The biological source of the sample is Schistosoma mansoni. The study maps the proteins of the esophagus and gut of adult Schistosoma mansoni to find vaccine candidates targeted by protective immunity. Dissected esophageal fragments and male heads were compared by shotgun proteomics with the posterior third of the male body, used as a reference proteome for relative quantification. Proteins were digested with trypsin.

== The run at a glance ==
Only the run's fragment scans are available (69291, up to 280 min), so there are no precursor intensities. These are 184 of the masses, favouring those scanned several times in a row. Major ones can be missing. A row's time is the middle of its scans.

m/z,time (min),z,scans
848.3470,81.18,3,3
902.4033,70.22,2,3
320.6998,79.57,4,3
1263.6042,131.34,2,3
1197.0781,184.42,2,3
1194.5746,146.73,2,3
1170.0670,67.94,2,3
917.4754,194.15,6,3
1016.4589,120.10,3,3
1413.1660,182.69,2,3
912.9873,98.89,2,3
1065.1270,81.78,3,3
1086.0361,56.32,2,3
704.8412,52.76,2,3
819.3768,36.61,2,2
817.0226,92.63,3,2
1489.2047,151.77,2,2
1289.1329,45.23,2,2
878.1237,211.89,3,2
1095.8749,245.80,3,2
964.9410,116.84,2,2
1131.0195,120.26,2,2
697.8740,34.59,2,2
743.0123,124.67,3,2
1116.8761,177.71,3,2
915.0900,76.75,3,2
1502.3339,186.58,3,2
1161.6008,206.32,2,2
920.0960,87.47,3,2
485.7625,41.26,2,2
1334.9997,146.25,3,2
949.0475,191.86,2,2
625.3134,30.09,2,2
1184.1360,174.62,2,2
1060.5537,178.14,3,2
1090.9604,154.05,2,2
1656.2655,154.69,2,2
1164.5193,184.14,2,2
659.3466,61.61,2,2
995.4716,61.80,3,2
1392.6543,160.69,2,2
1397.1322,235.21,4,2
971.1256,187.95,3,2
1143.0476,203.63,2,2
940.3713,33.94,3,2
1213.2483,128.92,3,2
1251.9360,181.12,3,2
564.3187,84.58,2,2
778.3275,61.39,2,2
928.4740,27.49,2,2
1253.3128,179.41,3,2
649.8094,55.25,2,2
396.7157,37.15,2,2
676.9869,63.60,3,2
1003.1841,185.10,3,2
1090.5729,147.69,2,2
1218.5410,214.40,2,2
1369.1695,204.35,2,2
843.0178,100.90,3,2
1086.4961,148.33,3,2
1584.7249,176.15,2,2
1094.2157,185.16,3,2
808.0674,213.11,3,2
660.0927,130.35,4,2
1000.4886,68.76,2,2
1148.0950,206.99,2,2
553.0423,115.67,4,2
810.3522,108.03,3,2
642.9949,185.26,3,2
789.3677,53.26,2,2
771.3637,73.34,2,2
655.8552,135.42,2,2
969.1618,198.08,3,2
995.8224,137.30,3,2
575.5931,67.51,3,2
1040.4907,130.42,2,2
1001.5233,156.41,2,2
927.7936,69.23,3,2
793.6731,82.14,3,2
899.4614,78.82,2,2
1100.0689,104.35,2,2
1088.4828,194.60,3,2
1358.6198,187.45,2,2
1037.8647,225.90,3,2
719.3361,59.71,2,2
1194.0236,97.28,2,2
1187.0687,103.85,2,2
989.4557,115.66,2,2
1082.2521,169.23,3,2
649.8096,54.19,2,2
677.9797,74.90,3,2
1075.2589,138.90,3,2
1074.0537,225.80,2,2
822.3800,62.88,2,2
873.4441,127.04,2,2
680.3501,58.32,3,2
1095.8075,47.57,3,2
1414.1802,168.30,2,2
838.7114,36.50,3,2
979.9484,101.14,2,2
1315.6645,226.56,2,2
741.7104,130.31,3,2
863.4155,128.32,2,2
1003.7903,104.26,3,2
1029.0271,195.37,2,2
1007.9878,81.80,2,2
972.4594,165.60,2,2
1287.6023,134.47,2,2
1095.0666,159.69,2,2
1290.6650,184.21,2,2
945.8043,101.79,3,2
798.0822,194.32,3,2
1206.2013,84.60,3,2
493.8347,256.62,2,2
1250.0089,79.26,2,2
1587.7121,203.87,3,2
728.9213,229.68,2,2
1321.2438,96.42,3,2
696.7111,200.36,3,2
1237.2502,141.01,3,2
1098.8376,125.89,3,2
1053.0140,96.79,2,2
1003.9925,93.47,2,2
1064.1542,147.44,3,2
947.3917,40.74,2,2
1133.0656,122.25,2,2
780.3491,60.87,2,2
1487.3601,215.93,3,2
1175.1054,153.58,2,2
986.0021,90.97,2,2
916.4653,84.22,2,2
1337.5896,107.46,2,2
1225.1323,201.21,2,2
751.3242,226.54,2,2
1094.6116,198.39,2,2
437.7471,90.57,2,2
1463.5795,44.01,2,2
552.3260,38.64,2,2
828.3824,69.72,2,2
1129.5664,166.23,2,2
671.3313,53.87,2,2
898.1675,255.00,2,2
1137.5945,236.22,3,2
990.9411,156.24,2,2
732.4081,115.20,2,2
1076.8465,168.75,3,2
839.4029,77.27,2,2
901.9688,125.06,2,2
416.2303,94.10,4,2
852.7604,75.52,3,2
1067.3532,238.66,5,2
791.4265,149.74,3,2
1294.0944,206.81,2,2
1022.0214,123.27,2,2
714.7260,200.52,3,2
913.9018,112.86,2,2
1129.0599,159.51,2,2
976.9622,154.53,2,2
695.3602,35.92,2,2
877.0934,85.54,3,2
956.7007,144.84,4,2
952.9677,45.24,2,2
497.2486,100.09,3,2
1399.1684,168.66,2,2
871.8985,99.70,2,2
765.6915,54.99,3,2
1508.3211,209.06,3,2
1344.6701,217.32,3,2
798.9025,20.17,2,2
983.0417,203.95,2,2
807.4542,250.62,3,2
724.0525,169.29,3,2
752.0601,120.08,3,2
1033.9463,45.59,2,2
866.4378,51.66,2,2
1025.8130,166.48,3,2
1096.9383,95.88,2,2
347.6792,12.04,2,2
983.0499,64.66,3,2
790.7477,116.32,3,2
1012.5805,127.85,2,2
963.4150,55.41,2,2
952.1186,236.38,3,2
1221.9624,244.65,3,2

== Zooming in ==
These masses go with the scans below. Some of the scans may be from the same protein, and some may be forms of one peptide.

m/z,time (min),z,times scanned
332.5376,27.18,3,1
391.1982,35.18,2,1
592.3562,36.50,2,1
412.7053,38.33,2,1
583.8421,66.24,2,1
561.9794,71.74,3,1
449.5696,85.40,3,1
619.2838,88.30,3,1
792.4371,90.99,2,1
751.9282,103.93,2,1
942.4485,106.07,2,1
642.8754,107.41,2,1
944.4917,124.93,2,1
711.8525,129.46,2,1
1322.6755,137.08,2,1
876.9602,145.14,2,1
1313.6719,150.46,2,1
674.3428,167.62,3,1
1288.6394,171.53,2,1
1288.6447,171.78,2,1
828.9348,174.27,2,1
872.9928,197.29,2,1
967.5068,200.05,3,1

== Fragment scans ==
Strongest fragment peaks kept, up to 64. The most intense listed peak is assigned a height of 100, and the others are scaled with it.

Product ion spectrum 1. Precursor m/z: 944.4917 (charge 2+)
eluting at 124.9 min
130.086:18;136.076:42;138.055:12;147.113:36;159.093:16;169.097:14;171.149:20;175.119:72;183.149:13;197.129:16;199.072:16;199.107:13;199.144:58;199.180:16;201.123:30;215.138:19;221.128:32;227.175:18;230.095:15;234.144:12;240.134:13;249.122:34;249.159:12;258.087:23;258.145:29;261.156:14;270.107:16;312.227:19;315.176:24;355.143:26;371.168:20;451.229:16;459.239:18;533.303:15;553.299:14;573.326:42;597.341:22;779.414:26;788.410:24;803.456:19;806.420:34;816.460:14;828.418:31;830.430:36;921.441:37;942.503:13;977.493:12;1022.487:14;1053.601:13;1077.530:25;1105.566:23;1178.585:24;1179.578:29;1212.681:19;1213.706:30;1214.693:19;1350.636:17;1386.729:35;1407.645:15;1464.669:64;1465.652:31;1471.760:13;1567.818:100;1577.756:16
Possible sequences: {"MLSAVSQQVQGIQETLR": 0.55}
From: Dynein heavy chain, cytoplasmic (A0A3Q0KQP0), if the peptide is right
Assigned peaks: y1 = 175.119; y7 = 816.460; y12 = 1386.729
Probable second peptide in the scan: VVILGGGDTGVDC(cam)IATSVR/2 at m/z 944.99, with b2 = 199.144; b3 = 312.227; y5 = 533.303; y7 = 806.420; y8 = 921.441; y10 = 1077.530; y11 = 1178.585; y13 = 1350.636; y14 = 1407.645; y15 = 1464.669; y16 = 1577.756

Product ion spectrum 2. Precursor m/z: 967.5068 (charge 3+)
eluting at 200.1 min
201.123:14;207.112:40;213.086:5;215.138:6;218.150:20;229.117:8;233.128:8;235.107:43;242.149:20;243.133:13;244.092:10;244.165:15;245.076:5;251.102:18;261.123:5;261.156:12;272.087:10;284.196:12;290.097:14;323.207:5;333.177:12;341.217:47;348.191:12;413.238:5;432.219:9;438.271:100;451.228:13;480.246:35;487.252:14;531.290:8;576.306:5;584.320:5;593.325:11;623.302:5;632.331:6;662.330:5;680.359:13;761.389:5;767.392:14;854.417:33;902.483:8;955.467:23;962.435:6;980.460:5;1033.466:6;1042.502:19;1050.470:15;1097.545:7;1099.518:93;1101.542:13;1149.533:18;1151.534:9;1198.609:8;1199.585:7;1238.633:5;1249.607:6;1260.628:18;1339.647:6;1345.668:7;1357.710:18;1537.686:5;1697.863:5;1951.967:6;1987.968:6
Possible sequences: {"SFLQWVLDVDPDKPATWTTVYPPPK": 0.90}
From: Rab GDP dissociation inhibitor (G4VC25)
Assigned peaks: a2 = 207.112; b2 = 235.107; y2 = 244.165; y3-H2O = 323.207; y3 = 341.217; b3 = 348.191; y4 = 438.271; b5 = 662.330; b6 = 761.389; y8 = 902.483; y12 = 1357.710; y15 = 1697.863

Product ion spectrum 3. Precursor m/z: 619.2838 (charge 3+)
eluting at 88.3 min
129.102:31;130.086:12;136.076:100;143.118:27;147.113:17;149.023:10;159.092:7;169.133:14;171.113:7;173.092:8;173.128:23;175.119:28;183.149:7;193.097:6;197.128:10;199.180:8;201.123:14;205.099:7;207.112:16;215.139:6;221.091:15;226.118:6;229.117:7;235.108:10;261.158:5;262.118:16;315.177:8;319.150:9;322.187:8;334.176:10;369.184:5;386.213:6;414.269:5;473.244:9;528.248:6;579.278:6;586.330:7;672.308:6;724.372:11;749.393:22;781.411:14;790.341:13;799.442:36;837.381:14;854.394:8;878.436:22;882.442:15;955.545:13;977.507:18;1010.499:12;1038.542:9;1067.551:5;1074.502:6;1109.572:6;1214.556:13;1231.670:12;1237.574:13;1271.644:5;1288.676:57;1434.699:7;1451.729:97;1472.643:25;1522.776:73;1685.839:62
Possible sequences: unassigned
Seems to contain ions of: GIYAYGFERPSAIQQR/3 at m/z 619.32, with b2 = 171.113; y1 = 175.119; b3 = 334.176; y7 = 799.442; y8 = 955.545; y11 = 1288.676; y13 = 1522.776; y14 = 1685.839

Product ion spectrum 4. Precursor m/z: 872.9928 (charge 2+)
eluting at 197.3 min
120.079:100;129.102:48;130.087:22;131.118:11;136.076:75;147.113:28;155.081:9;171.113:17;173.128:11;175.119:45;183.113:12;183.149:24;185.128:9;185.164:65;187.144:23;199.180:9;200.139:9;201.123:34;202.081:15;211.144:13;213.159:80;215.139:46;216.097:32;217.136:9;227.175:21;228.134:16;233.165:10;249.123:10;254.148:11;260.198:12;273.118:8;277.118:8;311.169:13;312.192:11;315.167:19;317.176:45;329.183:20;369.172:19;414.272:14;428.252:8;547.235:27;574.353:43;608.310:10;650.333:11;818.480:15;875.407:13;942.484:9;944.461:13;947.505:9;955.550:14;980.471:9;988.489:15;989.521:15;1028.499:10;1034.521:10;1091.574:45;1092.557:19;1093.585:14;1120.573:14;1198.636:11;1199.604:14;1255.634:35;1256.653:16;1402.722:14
Possible sequences: {"VLLTNLGSEMISNLLK": 0.90}
From: Dynein heavy chain, cytoplasmic (A0A3Q0KQP0)
Assigned peaks: y1-H2O = 129.102; y1-NH3 = 130.087; y1 = 147.113; a2 = 185.164; b2 = 213.159; y2 = 260.198; internal LTN-H2O = 311.169; internal ISN = 315.167; internal LTN = 329.183; internal ISNL = 428.252; y5 = 574.353; y7 = 818.480; y10 = 1091.574; y13-NH3 = 1402.722

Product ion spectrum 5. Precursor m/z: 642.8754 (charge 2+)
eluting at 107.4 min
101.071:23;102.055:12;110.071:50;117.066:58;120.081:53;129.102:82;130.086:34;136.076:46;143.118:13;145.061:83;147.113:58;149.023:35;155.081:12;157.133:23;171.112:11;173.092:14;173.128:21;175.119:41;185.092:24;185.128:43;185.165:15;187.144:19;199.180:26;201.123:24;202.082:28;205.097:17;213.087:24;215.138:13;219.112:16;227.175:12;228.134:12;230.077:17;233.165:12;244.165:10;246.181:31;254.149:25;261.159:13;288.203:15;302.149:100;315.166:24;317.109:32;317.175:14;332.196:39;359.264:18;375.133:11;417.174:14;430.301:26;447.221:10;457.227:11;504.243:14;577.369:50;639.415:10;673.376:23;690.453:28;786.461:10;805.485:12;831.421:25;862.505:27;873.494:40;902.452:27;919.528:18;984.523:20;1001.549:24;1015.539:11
Possible sequences: {"LAVQSIFTHLR": 0.99}
From: Dynein heavy chain, cytoplasmic (A0A3Q0KQP0)
Assigned peaks: immonium Q = 101.071; immonium H = 110.071; immonium F = 120.081; a2 = 157.133; y1 = 175.119; b2 = 185.128; y2 = 288.203; internal VQS = 315.166; y5 = 673.376; y6 = 786.461; y7 = 873.494; y8-NH3 = 984.523; y8 = 1001.549

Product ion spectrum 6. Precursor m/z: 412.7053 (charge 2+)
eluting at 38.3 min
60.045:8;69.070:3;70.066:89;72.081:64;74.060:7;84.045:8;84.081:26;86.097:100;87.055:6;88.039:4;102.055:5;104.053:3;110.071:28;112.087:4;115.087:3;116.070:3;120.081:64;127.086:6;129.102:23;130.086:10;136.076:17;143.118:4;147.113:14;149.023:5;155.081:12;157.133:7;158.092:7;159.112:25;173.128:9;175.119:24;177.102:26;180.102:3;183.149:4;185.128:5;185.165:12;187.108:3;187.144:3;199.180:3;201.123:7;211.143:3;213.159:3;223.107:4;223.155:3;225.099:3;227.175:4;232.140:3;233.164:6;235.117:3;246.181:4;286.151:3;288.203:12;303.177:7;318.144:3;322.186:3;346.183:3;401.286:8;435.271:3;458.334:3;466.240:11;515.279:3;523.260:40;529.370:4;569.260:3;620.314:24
Possible sequences: {"GFPGYAGR": 0.99}
From: Cellulase domain-containing protein (A0A5K4F482)
Assigned peaks: immonium P = 70.066; immonium R-NH3 = 112.087; immonium F = 120.081; immonium Y = 136.076; y1-NH3 = 158.092; y1 = 175.119; a2 = 177.102; y2 = 232.140; y3-NH3 = 286.151; y3 = 303.177; internal PGY = 318.144; y4 = 466.240; y5 = 523.260; y6 = 620.314

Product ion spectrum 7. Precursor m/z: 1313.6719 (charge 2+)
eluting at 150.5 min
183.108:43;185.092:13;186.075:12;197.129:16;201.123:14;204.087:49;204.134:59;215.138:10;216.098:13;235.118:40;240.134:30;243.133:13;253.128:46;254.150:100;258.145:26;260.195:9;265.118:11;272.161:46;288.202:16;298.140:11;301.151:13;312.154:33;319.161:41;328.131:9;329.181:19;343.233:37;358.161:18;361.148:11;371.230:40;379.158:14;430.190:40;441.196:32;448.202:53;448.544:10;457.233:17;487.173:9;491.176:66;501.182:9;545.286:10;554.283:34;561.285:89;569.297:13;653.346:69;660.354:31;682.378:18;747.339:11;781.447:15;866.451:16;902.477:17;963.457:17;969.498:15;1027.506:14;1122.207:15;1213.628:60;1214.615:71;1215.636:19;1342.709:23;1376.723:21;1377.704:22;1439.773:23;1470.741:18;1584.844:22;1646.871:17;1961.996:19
Possible sequences: {"LSAVYGGTYMLEKPVDEIVIEDGK": 0.90}
From: Rab GDP dissociation inhibitor (G4VC25)
Assigned peaks: b2 = 201.123; y2 = 204.134; internal GGT = 216.098; internal SAV-H2O = 240.134; b3-H2O = 254.150; internal SAV = 258.145; b3 = 272.161; y3-H2O = 301.151; internal PVD = 312.154; y3 = 319.161; a4 = 343.233; internal DEI = 358.161; b4 = 371.230; internal YGGT = 379.158; y4-H2O = 430.190; internal PVDE = 441.196; y4 = 448.202; internal PVDEI = 554.283; y5 = 561.285; internal PVDEIV = 653.346; y6 = 660.354; y8 = 902.477; y11 = 1213.628

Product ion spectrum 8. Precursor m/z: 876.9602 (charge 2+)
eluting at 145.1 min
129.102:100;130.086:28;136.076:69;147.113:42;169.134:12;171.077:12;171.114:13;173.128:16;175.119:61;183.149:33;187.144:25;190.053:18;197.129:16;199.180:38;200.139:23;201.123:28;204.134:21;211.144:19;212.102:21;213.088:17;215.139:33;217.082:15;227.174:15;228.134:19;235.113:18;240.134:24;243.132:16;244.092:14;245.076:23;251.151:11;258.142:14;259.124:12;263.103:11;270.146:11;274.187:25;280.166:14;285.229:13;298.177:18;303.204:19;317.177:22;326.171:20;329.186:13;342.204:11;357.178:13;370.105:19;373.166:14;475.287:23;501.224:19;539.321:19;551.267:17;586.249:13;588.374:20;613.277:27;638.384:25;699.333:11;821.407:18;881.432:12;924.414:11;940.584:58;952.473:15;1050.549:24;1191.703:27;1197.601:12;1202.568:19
Possible sequences: {"(ac)-M(ox)DEKYDIIVLGTGLK": 0.90}
From: Rab GDP dissociation inhibitor (G4VC25)
Assigned peaks: y1-H2O = 129.102; y1-NH3 = 130.086; immonium Y = 136.076; y1 = 147.113; b1 = 190.053; y5 = 475.287; y6 = 588.374; y11 = 1191.703

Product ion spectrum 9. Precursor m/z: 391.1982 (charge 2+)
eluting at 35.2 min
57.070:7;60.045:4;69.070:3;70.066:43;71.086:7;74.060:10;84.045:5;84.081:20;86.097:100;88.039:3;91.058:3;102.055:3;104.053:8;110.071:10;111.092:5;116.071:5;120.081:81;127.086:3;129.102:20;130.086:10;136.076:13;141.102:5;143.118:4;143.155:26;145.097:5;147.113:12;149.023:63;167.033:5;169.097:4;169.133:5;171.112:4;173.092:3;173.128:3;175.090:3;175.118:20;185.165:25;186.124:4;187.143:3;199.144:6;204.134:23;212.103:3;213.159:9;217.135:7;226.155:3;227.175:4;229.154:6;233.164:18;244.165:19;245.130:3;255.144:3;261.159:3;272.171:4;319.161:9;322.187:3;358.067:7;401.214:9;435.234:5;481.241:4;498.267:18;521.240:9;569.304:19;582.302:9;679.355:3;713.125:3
Possible sequences: {"FLMADGK": 0.95}
From: Rab GDP dissociation inhibitor (G4VC25)
Assigned peaks: immonium K-NH3 = 84.081; immonium L/I = 86.097; immonium D = 88.039; immonium M = 104.053; immonium F = 120.081; y1-H2O = 129.102; y1-NH3 = 130.086; y1 = 147.113; y2-H2O = 186.124; y2 = 204.134; a2 = 233.164; b2 = 261.159; y3 = 319.161; y5 = 521.240

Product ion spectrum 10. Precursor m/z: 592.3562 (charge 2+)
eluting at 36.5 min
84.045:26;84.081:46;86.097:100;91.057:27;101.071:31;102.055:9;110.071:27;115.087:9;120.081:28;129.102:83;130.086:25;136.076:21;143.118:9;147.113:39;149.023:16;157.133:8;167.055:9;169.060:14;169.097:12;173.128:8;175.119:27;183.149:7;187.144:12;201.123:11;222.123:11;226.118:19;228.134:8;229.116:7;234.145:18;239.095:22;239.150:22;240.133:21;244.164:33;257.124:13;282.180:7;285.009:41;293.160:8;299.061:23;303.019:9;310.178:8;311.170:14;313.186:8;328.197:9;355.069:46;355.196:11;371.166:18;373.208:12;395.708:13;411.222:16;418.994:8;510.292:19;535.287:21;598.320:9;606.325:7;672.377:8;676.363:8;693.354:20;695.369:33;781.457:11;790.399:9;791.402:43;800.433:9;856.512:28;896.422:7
Possible sequences: {"QKAPAIEVISK": 0.90}
From: Rab GDP dissociation inhibitor (G4VC25)
Assigned peaks: immonium E-H2O = 84.045; immonium K-NH3 = 84.081; immonium L/I = 86.097; a1 = 101.071; immonium E = 102.055; y1-H2O = 129.102; y1-NH3 = 130.086; y1 = 147.113; y2 = 234.145; b2-H2O = 239.150; b2-NH3 = 240.133; internal PAI = 282.180; b3-NH3 = 311.170; b3 = 328.197; internal PAIE = 411.222; b10-H2O²⁺ = 510.292; y8 = 856.512

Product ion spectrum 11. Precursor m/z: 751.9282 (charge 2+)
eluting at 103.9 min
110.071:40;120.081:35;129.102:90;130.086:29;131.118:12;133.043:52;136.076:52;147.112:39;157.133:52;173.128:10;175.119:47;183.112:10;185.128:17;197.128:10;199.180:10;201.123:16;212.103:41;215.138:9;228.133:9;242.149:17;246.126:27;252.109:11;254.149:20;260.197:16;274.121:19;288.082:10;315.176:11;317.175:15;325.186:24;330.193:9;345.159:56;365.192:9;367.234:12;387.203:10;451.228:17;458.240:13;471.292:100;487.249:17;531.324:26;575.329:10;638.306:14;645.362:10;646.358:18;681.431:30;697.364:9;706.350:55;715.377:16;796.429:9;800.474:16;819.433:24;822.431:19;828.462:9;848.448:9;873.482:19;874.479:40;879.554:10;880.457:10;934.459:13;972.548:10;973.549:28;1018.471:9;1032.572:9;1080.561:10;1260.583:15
Possible sequences: {"AIC(cam)ILNHPIPNIK": 0.99}
From: Rab GDP dissociation inhibitor (G4VC25)
Assigned peaks: immonium H = 110.071; y1-H2O = 129.102; y1-NH3 = 130.086; immonium C(cam) = 133.043; y1 = 147.112; a2 = 157.133; b2 = 185.128; y2 = 260.197; internal IPN = 325.186; b3 = 345.159; internal LNH = 365.192; internal IC(cam)I = 387.203; b4 = 458.240; y4 = 471.292; y6 = 681.431; b7 = 822.431; b9 = 1032.572

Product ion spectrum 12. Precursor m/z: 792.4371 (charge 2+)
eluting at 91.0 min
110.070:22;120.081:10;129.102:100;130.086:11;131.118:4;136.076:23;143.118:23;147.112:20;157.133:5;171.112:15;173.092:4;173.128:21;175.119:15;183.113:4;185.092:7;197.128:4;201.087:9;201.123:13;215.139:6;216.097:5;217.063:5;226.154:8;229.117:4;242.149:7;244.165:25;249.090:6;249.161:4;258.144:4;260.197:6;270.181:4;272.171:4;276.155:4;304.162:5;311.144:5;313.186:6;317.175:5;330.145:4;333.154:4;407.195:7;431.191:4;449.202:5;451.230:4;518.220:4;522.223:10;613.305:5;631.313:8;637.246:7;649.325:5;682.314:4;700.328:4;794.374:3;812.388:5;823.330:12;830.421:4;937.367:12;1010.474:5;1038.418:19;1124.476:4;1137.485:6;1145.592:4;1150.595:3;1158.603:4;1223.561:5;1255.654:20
Possible sequences: {"SLKPSYTSLYSLPK": 0.90}
From: Putative lim domain (A0A3Q0KQT0)
Assigned peaks: y1-H2O = 129.102; y1-NH3 = 130.086; immonium Y = 136.076; y1 = 147.112; a2 = 173.128; b2-H2O = 183.113; b2 = 201.123; y2-H2O = 226.154; y2 = 244.165; internal KPS = 313.186; internal PSYT = 449.202; y10 = 1158.603; y11 = 1255.654

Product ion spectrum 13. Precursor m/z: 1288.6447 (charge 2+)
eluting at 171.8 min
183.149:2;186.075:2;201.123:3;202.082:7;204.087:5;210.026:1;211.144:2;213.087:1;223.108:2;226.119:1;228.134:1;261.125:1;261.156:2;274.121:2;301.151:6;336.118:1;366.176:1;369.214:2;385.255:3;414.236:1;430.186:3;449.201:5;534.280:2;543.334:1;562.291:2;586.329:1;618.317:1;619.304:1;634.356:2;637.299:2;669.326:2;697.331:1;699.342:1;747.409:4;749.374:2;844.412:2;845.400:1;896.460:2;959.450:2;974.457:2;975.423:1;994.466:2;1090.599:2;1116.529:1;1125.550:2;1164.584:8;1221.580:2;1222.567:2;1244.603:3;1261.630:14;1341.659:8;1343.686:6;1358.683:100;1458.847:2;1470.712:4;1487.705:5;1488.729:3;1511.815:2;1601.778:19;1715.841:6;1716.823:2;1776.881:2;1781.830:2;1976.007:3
Possible sequences: {"SNVLGYDLINEPPPGNFYSNPLR": 0.99}
From: Cellulase domain-containing protein (A0A5K4F482)
Assigned peaks: internal PL-CO = 183.149; b2 = 202.082; internal PL = 211.144; internal IN = 228.134; b3 = 301.151; internal GYD = 336.118; internal PPGN = 366.176; y3 = 385.255; b4 = 414.236; internal LGYD = 449.201; y5 = 586.329; b8-H2O = 844.412; b8-NH3 = 845.400; y7 = 896.460; y10 = 1164.584; y11-NH3 = 1244.603; y11 = 1261.630; y12-NH3 = 1341.659; y12 = 1358.683; y13-NH3 = 1470.712; y13 = 1487.705; y14 = 1601.778

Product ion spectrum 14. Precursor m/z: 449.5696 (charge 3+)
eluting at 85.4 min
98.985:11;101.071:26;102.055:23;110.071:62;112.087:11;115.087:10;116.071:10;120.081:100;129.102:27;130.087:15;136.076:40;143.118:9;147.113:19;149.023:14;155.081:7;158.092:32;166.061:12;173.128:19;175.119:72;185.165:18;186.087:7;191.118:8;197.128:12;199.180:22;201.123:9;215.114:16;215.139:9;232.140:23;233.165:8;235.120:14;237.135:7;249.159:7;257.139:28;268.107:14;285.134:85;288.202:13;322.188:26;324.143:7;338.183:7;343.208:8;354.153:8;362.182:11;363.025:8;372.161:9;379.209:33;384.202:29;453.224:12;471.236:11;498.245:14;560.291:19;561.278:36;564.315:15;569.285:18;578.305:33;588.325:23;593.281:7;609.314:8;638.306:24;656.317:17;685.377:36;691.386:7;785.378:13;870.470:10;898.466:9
Possible sequences: {"FHVNASLQAFGR": 0.99}
From: Rab GDP dissociation inhibitor (G4VC25)
Assigned peaks: immonium Q = 101.071; immonium H = 110.071; immonium R-NH3 = 112.087; immonium F = 120.081; y1-NH3 = 158.092; internal SL-CO = 173.128; y1 = 175.119; internal NA = 186.087; internal SL = 201.123; y2-NH3 = 215.114; y2 = 232.140; internal HV = 237.135; a2 = 257.139; b2 = 285.134; y3-NH3 = 362.182; y3 = 379.209; b3 = 384.202; b4 = 498.245; y5-NH3 = 561.278; b5 = 569.285; y5 = 578.305; b6-H2O = 638.306; b6 = 656.317; y6 = 691.386

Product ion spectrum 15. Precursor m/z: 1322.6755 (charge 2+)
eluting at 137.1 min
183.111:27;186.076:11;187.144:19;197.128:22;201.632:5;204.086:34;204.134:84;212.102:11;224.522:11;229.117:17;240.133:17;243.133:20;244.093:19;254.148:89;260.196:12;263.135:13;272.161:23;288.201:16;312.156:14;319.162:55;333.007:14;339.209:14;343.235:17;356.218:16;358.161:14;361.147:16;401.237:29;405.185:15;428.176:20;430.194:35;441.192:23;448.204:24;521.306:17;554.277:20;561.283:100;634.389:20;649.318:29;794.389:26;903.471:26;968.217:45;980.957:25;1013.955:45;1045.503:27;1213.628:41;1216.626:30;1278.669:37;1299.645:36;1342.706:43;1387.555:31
Possible sequences: {"LSAVYGGTYM(ox)LEKPVDEIVIEDGK picked at isotope +2": 0.90}
From: Rab GDP dissociation inhibitor (G4VC25)
Assigned peaks: b2-H2O = 183.111; y2 = 204.134; b3-H2O = 254.148; b3 = 272.161; internal PVD = 312.156; y3 = 319.162; internal DEI = 358.161; y4-H2O = 430.194; y4 = 448.204; y5 = 561.283; y11 = 1213.628

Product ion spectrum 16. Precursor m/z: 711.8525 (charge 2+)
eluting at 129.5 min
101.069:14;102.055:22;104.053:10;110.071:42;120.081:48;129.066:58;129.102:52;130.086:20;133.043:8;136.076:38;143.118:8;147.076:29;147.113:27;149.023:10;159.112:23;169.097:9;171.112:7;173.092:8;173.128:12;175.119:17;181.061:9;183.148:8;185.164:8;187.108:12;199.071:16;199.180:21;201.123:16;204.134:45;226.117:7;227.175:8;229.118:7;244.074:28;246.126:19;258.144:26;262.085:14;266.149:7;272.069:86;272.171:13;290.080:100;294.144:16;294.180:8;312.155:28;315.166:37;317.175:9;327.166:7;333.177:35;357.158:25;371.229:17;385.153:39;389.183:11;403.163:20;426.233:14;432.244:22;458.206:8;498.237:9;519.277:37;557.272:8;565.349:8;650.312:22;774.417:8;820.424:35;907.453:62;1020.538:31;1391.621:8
Possible sequences: {"EC(cam)ILSGLMSVEGK": 0.99}
From: Rab GDP dissociation inhibitor (G4VC25)
Assigned peaks: a1 = 102.055; immonium M = 104.053; y1-H2O = 129.102; y1-NH3 = 130.086; immonium C(cam) = 133.043; internal GL-CO = 143.118; y1 = 147.113; internal GL = 171.112; internal LS-CO = 173.128; y2-NH3 = 187.108; internal IL-CO = 199.180; internal LS = 201.123; y2 = 204.134; internal IL = 227.175; internal VE = 229.118; internal LSG = 258.144; a2 = 262.085; b2-H2O = 272.069; b2 = 290.080; y3-H2O = 315.166; y3 = 333.177; internal ILSG = 371.229; b3-H2O = 385.153; internal SGLM = 389.183; b3 = 403.163; y4 = 432.244; b4-H2O = 498.237; y5 = 519.277; y6 = 650.312; y8 = 820.424; y9 = 907.453; y10 = 1020.538

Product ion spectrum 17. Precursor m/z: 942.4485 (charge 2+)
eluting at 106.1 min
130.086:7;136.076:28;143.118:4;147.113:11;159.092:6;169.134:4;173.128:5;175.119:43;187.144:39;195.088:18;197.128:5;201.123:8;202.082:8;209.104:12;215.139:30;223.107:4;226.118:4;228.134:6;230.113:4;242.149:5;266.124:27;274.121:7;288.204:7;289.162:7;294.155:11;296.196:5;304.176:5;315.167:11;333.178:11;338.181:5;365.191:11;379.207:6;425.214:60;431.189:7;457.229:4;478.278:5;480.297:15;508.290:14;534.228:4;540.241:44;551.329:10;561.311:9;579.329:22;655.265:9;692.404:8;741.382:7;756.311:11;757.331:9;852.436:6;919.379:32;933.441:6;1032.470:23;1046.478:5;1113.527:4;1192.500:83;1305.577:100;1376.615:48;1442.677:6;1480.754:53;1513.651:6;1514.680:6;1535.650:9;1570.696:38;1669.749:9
Possible sequences: {"TLVGHAIC(cam)LYTDDSYR": 0.99}
From: Rab GDP dissociation inhibitor (G4VC25)
Assigned peaks: immonium Y = 136.076; y1 = 175.119; a2 = 187.144; internal GH = 195.088; b2-H2O = 197.128; internal HA = 209.104; b2 = 215.139; internal GHA = 266.124; internal IC(cam) = 274.121; internal VGH = 294.155; b3-H2O = 296.196; y2 = 338.181; internal VGHA = 365.191; internal GHAI = 379.207; y3 = 425.214; b5 = 508.290; y4 = 540.241; a6 = 551.329; b6-H2O = 561.311; b6 = 579.329; y5 = 655.265; b7 = 692.404; y6 = 756.311; y12²⁺ = 757.331; b8 = 852.436; y7 = 919.379; precursor-H2O²⁺ = 933.441; y8 = 1032.470; y9 = 1192.500; y10 = 1305.577; y11 = 1376.615; y12 = 1513.651; y13 = 1570.696; y14 = 1669.749

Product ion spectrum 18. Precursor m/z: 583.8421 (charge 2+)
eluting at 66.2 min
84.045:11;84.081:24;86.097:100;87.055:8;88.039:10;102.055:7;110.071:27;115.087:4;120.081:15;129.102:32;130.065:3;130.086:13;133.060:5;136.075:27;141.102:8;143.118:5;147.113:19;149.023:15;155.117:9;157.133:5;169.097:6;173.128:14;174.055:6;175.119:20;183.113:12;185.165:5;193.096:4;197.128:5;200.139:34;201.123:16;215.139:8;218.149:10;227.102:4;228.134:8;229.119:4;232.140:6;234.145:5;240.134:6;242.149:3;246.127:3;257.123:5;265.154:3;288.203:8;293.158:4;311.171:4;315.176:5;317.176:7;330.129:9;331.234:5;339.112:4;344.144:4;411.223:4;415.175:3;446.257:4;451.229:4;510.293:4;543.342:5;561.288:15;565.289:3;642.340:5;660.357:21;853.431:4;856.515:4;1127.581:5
Relative to scan 10, the neutral mass is about 17.03 Da lighter. The peaks in common include scan 10's y1, y2 and y8. Shifted by that mass: that scan's b3 to 311.171.
Possible sequences: {"(pyro)-QKAPAIEVISK": 0.90}
From: Rab GDP dissociation inhibitor (G4VC25)
Assigned peaks: a1 = 84.045; immonium K-NH3 = 84.081; immonium L/I = 86.097; immonium E = 102.055; y1-H2O = 129.102; y1-NH3 = 130.086; y1 = 147.113; y2 = 234.145; b2 = 240.134; b3-H2O = 293.158; b3 = 311.171; internal PAIE = 411.223; internal PAIEV = 510.293; y8 = 856.515

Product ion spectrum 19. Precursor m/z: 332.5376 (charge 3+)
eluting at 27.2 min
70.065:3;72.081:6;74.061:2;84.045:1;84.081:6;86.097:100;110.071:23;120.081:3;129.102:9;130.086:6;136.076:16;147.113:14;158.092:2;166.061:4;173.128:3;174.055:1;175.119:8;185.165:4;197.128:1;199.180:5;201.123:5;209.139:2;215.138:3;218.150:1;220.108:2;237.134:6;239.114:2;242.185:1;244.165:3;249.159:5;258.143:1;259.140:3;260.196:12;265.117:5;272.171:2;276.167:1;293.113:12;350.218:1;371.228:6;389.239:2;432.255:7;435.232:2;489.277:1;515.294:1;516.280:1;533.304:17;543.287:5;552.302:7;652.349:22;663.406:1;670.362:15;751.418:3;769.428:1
Possible sequences: {"LLVHTGVTR": 0.50, "ILVHTGVTR": 0.50}
I/L variants: identical fragment masses.
From: Rab GDP dissociation inhibitor (G4VC25)
Assigned peaks, assuming the first: immonium V = 72.081; immonium T = 74.061; immonium L/I = 86.097; immonium H = 110.071; y1-NH3 = 158.092; internal VT-CO = 173.128; y1 = 175.119; a2 = 199.180; internal VT = 201.123; internal VH-CO = 209.139; internal VH = 237.134; internal HT = 239.114; internal TGV = 258.143; y2-NH3 = 259.140; y2 = 276.167; internal LVH = 350.218; y4 = 432.255; y5-H2O = 515.294; y5-NH3 = 516.280; y5 = 533.304; y6-H2O = 652.349; y6 = 670.362; y7-H2O = 751.418; y7 = 769.428

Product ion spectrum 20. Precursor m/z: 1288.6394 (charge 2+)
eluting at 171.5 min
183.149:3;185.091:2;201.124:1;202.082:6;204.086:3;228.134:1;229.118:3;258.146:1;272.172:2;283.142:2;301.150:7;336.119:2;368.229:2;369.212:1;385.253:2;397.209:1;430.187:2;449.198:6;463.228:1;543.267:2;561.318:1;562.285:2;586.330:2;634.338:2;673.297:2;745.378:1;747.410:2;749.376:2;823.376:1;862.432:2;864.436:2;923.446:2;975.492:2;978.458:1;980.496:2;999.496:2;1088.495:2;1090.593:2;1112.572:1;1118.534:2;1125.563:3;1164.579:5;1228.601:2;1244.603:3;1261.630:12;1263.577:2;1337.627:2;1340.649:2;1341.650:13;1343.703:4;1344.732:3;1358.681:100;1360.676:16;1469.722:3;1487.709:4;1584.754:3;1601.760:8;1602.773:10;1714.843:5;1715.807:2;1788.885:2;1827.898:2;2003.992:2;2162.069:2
Same precursor as scan 13 and at about the same time. Shared peaks include that scan's b3, y3, y5, y10, y11, y12, y13 and y14.
Possible sequences: {"SNVLGYDLINEPPPGNFYSNPLR": 0.99}
From: Cellulase domain-containing protein (A0A5K4F482)
Assigned peaks: internal DL-CO = 201.124; b2 = 202.082; internal IN = 228.134; internal DL = 229.118; b3-H2O = 283.142; b3 = 301.150; internal GYD = 336.119; y3-NH3 = 368.229; y3 = 385.253; b4-NH3 = 397.209; internal PPPGN = 463.228; y5 = 586.330; b8 = 862.432; y10 = 1164.579; y11-NH3 = 1244.603; y11 = 1261.630; y12-NH3 = 1341.650; y12 = 1358.681; y13-H2O = 1469.722; y13 = 1487.709; y14-NH3 = 1584.754; y14 = 1601.760; y14 M+1 = 1602.773; y15 = 1714.843; b17 = 1827.898

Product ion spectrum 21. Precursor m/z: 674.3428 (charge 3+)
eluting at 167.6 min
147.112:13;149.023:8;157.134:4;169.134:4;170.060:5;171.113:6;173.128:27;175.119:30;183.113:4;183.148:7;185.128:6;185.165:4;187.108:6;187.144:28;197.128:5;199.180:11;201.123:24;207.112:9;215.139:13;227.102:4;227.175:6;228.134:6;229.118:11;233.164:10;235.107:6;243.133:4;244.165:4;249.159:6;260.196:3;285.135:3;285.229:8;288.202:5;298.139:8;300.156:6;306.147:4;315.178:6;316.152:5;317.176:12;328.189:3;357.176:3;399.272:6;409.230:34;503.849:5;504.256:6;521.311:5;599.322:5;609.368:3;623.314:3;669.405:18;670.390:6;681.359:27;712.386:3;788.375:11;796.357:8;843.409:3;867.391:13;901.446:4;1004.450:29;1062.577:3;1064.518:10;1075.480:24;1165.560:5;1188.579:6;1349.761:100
Possible sequences: {"SLYAALDVLAHAYENQSR": 0.90}
From: Geranylgeranyl transferase type-2 subunit alpha (G4VDB2)
Assigned peaks: a2 = 173.128; y1 = 175.119; b2-H2O = 183.113; b2 = 201.123; internal ALD = 300.156; internal YAA = 306.147; internal LDV = 328.189; y4 = 504.256; y6 = 796.357; y7 = 867.391; y8 = 1004.450; y9 = 1075.480; y10 = 1188.579

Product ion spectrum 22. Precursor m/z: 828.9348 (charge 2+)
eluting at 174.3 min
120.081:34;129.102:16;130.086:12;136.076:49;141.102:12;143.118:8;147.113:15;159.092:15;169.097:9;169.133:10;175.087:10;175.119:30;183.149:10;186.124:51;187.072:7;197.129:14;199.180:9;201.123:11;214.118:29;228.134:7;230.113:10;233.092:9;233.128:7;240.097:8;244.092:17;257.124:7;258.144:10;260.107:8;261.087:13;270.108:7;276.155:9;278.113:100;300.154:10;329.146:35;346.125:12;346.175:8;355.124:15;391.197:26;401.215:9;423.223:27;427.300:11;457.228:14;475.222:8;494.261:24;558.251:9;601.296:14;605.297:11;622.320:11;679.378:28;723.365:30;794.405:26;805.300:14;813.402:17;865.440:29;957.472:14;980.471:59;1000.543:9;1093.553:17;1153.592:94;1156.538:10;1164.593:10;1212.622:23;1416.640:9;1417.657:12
Possible sequences: {"YNLLPVYDYLVER": 0.99}
From: Cellulase domain-containing protein (A0A5K4F482)
Assigned peaks: immonium Y = 136.076; y1 = 175.119; b2-H2O = 260.107; b2-NH3 = 261.087; b2 = 278.113; b3 = 391.197; internal PVYD = 475.222; y5 = 679.378; y6 = 794.405; y7 = 957.472; y9 = 1153.592

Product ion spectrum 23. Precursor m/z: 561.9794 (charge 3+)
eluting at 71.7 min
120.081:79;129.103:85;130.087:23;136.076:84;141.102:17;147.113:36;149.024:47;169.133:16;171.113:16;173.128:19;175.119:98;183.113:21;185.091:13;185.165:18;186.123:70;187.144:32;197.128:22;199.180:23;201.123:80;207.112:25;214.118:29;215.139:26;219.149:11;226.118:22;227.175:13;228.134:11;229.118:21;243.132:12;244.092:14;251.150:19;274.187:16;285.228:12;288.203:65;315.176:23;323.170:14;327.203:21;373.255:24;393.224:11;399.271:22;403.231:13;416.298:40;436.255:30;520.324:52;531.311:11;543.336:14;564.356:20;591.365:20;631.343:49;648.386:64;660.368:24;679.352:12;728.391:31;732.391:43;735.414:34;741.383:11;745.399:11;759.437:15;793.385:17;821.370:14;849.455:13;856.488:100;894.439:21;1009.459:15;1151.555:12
Possible sequences: {"KPPQLPSSNSGAFVVR": 0.99}
From: Dynein heavy chain, cytoplasmic (A0A3Q0KQP0)
Assigned peaks: immonium F = 120.081; y1 = 175.119; y2 = 274.187; internal PPQ = 323.170; y3 = 373.255; internal PPQL = 436.255; y4 = 520.324; b5 = 564.356; y5 = 591.365; y6 = 648.386; y7 = 735.414; y8 = 849.455

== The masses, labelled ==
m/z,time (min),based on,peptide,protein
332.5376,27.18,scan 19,LLVHTGVTR (I or L uncertain),Rab GDP dissociation inhibitor (G4VC25)
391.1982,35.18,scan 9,FLMADGK,Rab GDP dissociation inhibitor (G4VC25)
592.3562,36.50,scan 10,QKAPAIEVISK,Rab GDP dissociation inhibitor (G4VC25)
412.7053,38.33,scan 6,GFPGYAGR,Cellulase domain-containing protein (A0A5K4F482)
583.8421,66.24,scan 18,(pyro)-QKAPAIEVISK,Rab GDP dissociation inhibitor (G4VC25)
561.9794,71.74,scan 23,KPPQLPSSNSGAFVVR,"Dynein heavy chain, cytoplasmic (A0A3Q0KQP0)"
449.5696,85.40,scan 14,FHVNASLQAFGR,Rab GDP dissociation inhibitor (G4VC25)
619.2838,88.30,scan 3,unassigned,-
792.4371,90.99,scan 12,SLKPSYTSLYSLPK,Putative lim domain (A0A3Q0KQT0)
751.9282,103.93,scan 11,AIC(cam)ILNHPIPNIK,Rab GDP dissociation inhibitor (G4VC25)
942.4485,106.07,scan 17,TLVGHAIC(cam)LYTDDSYR,Rab GDP dissociation inhibitor (G4VC25)
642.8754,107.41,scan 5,LAVQSIFTHLR,"Dynein heavy chain, cytoplasmic (A0A3Q0KQP0)"
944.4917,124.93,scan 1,MLSAVSQQVQGIQETLR (uncertain),"Dynein heavy chain, cytoplasmic (A0A3Q0KQP0), if the peptide is right"
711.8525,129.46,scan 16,EC(cam)ILSGLMSVEGK,Rab GDP dissociation inhibitor (G4VC25)
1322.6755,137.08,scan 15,LSAVYGGTYM(ox)LEKPVDEIVIEDGK picked at isotope +2,Rab GDP dissociation inhibitor (G4VC25)
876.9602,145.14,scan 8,(ac)-M(ox)DEKYDIIVLGTGLK,Rab GDP dissociation inhibitor (G4VC25)
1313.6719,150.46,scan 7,LSAVYGGTYMLEKPVDEIVIEDGK,Rab GDP dissociation inhibitor (G4VC25)
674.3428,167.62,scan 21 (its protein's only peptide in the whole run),SLYAALDVLAHAYENQSR,Geranylgeranyl transferase type-2 subunit alpha (G4VDB2) (rests on one peptide)
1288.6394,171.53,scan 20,SNVLGYDLINEPPPGNFYSNPLR,Cellulase domain-containing protein (A0A5K4F482)
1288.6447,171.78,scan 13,SNVLGYDLINEPPPGNFYSNPLR,Cellulase domain-containing protein (A0A5K4F482)
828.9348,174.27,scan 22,YNLLPVYDYLVER,Cellulase domain-containing protein (A0A5K4F482)
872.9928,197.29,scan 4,VLLTNLGSEMISNLLK,"Dynein heavy chain, cytoplasmic (A0A3Q0KQP0)"
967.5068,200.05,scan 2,SFLQWVLDVDPDKPATWTTVYPPPK,Rab GDP dissociation inhibitor (G4VC25)

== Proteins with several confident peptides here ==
- Scans 2, 7, 8, 9, 10, 11, 14, 15, 16, 17, 18 and 19: 10 peptides of Rab GDP dissociation inhibitor (G4VC25). These scans cover residues 1-28, 56-67, 79-85, 89-97, 141-165, 187-213, 246-269 and 305-317 of its 447 residues.
- Scans 4, 5 and 23: 3 peptides of Dynein heavy chain, cytoplasmic (A0A3Q0KQP0). These scans cover residues 348-358, 4439-4454 and 4662-4677 of its 4769 residues. Scan 1 may belong here too.
- Scans 6, 13, 20 and 22: 3 peptides of Cellulase domain-containing protein (A0A5K4F482). These scans cover residues 171-214 of its 389 residues.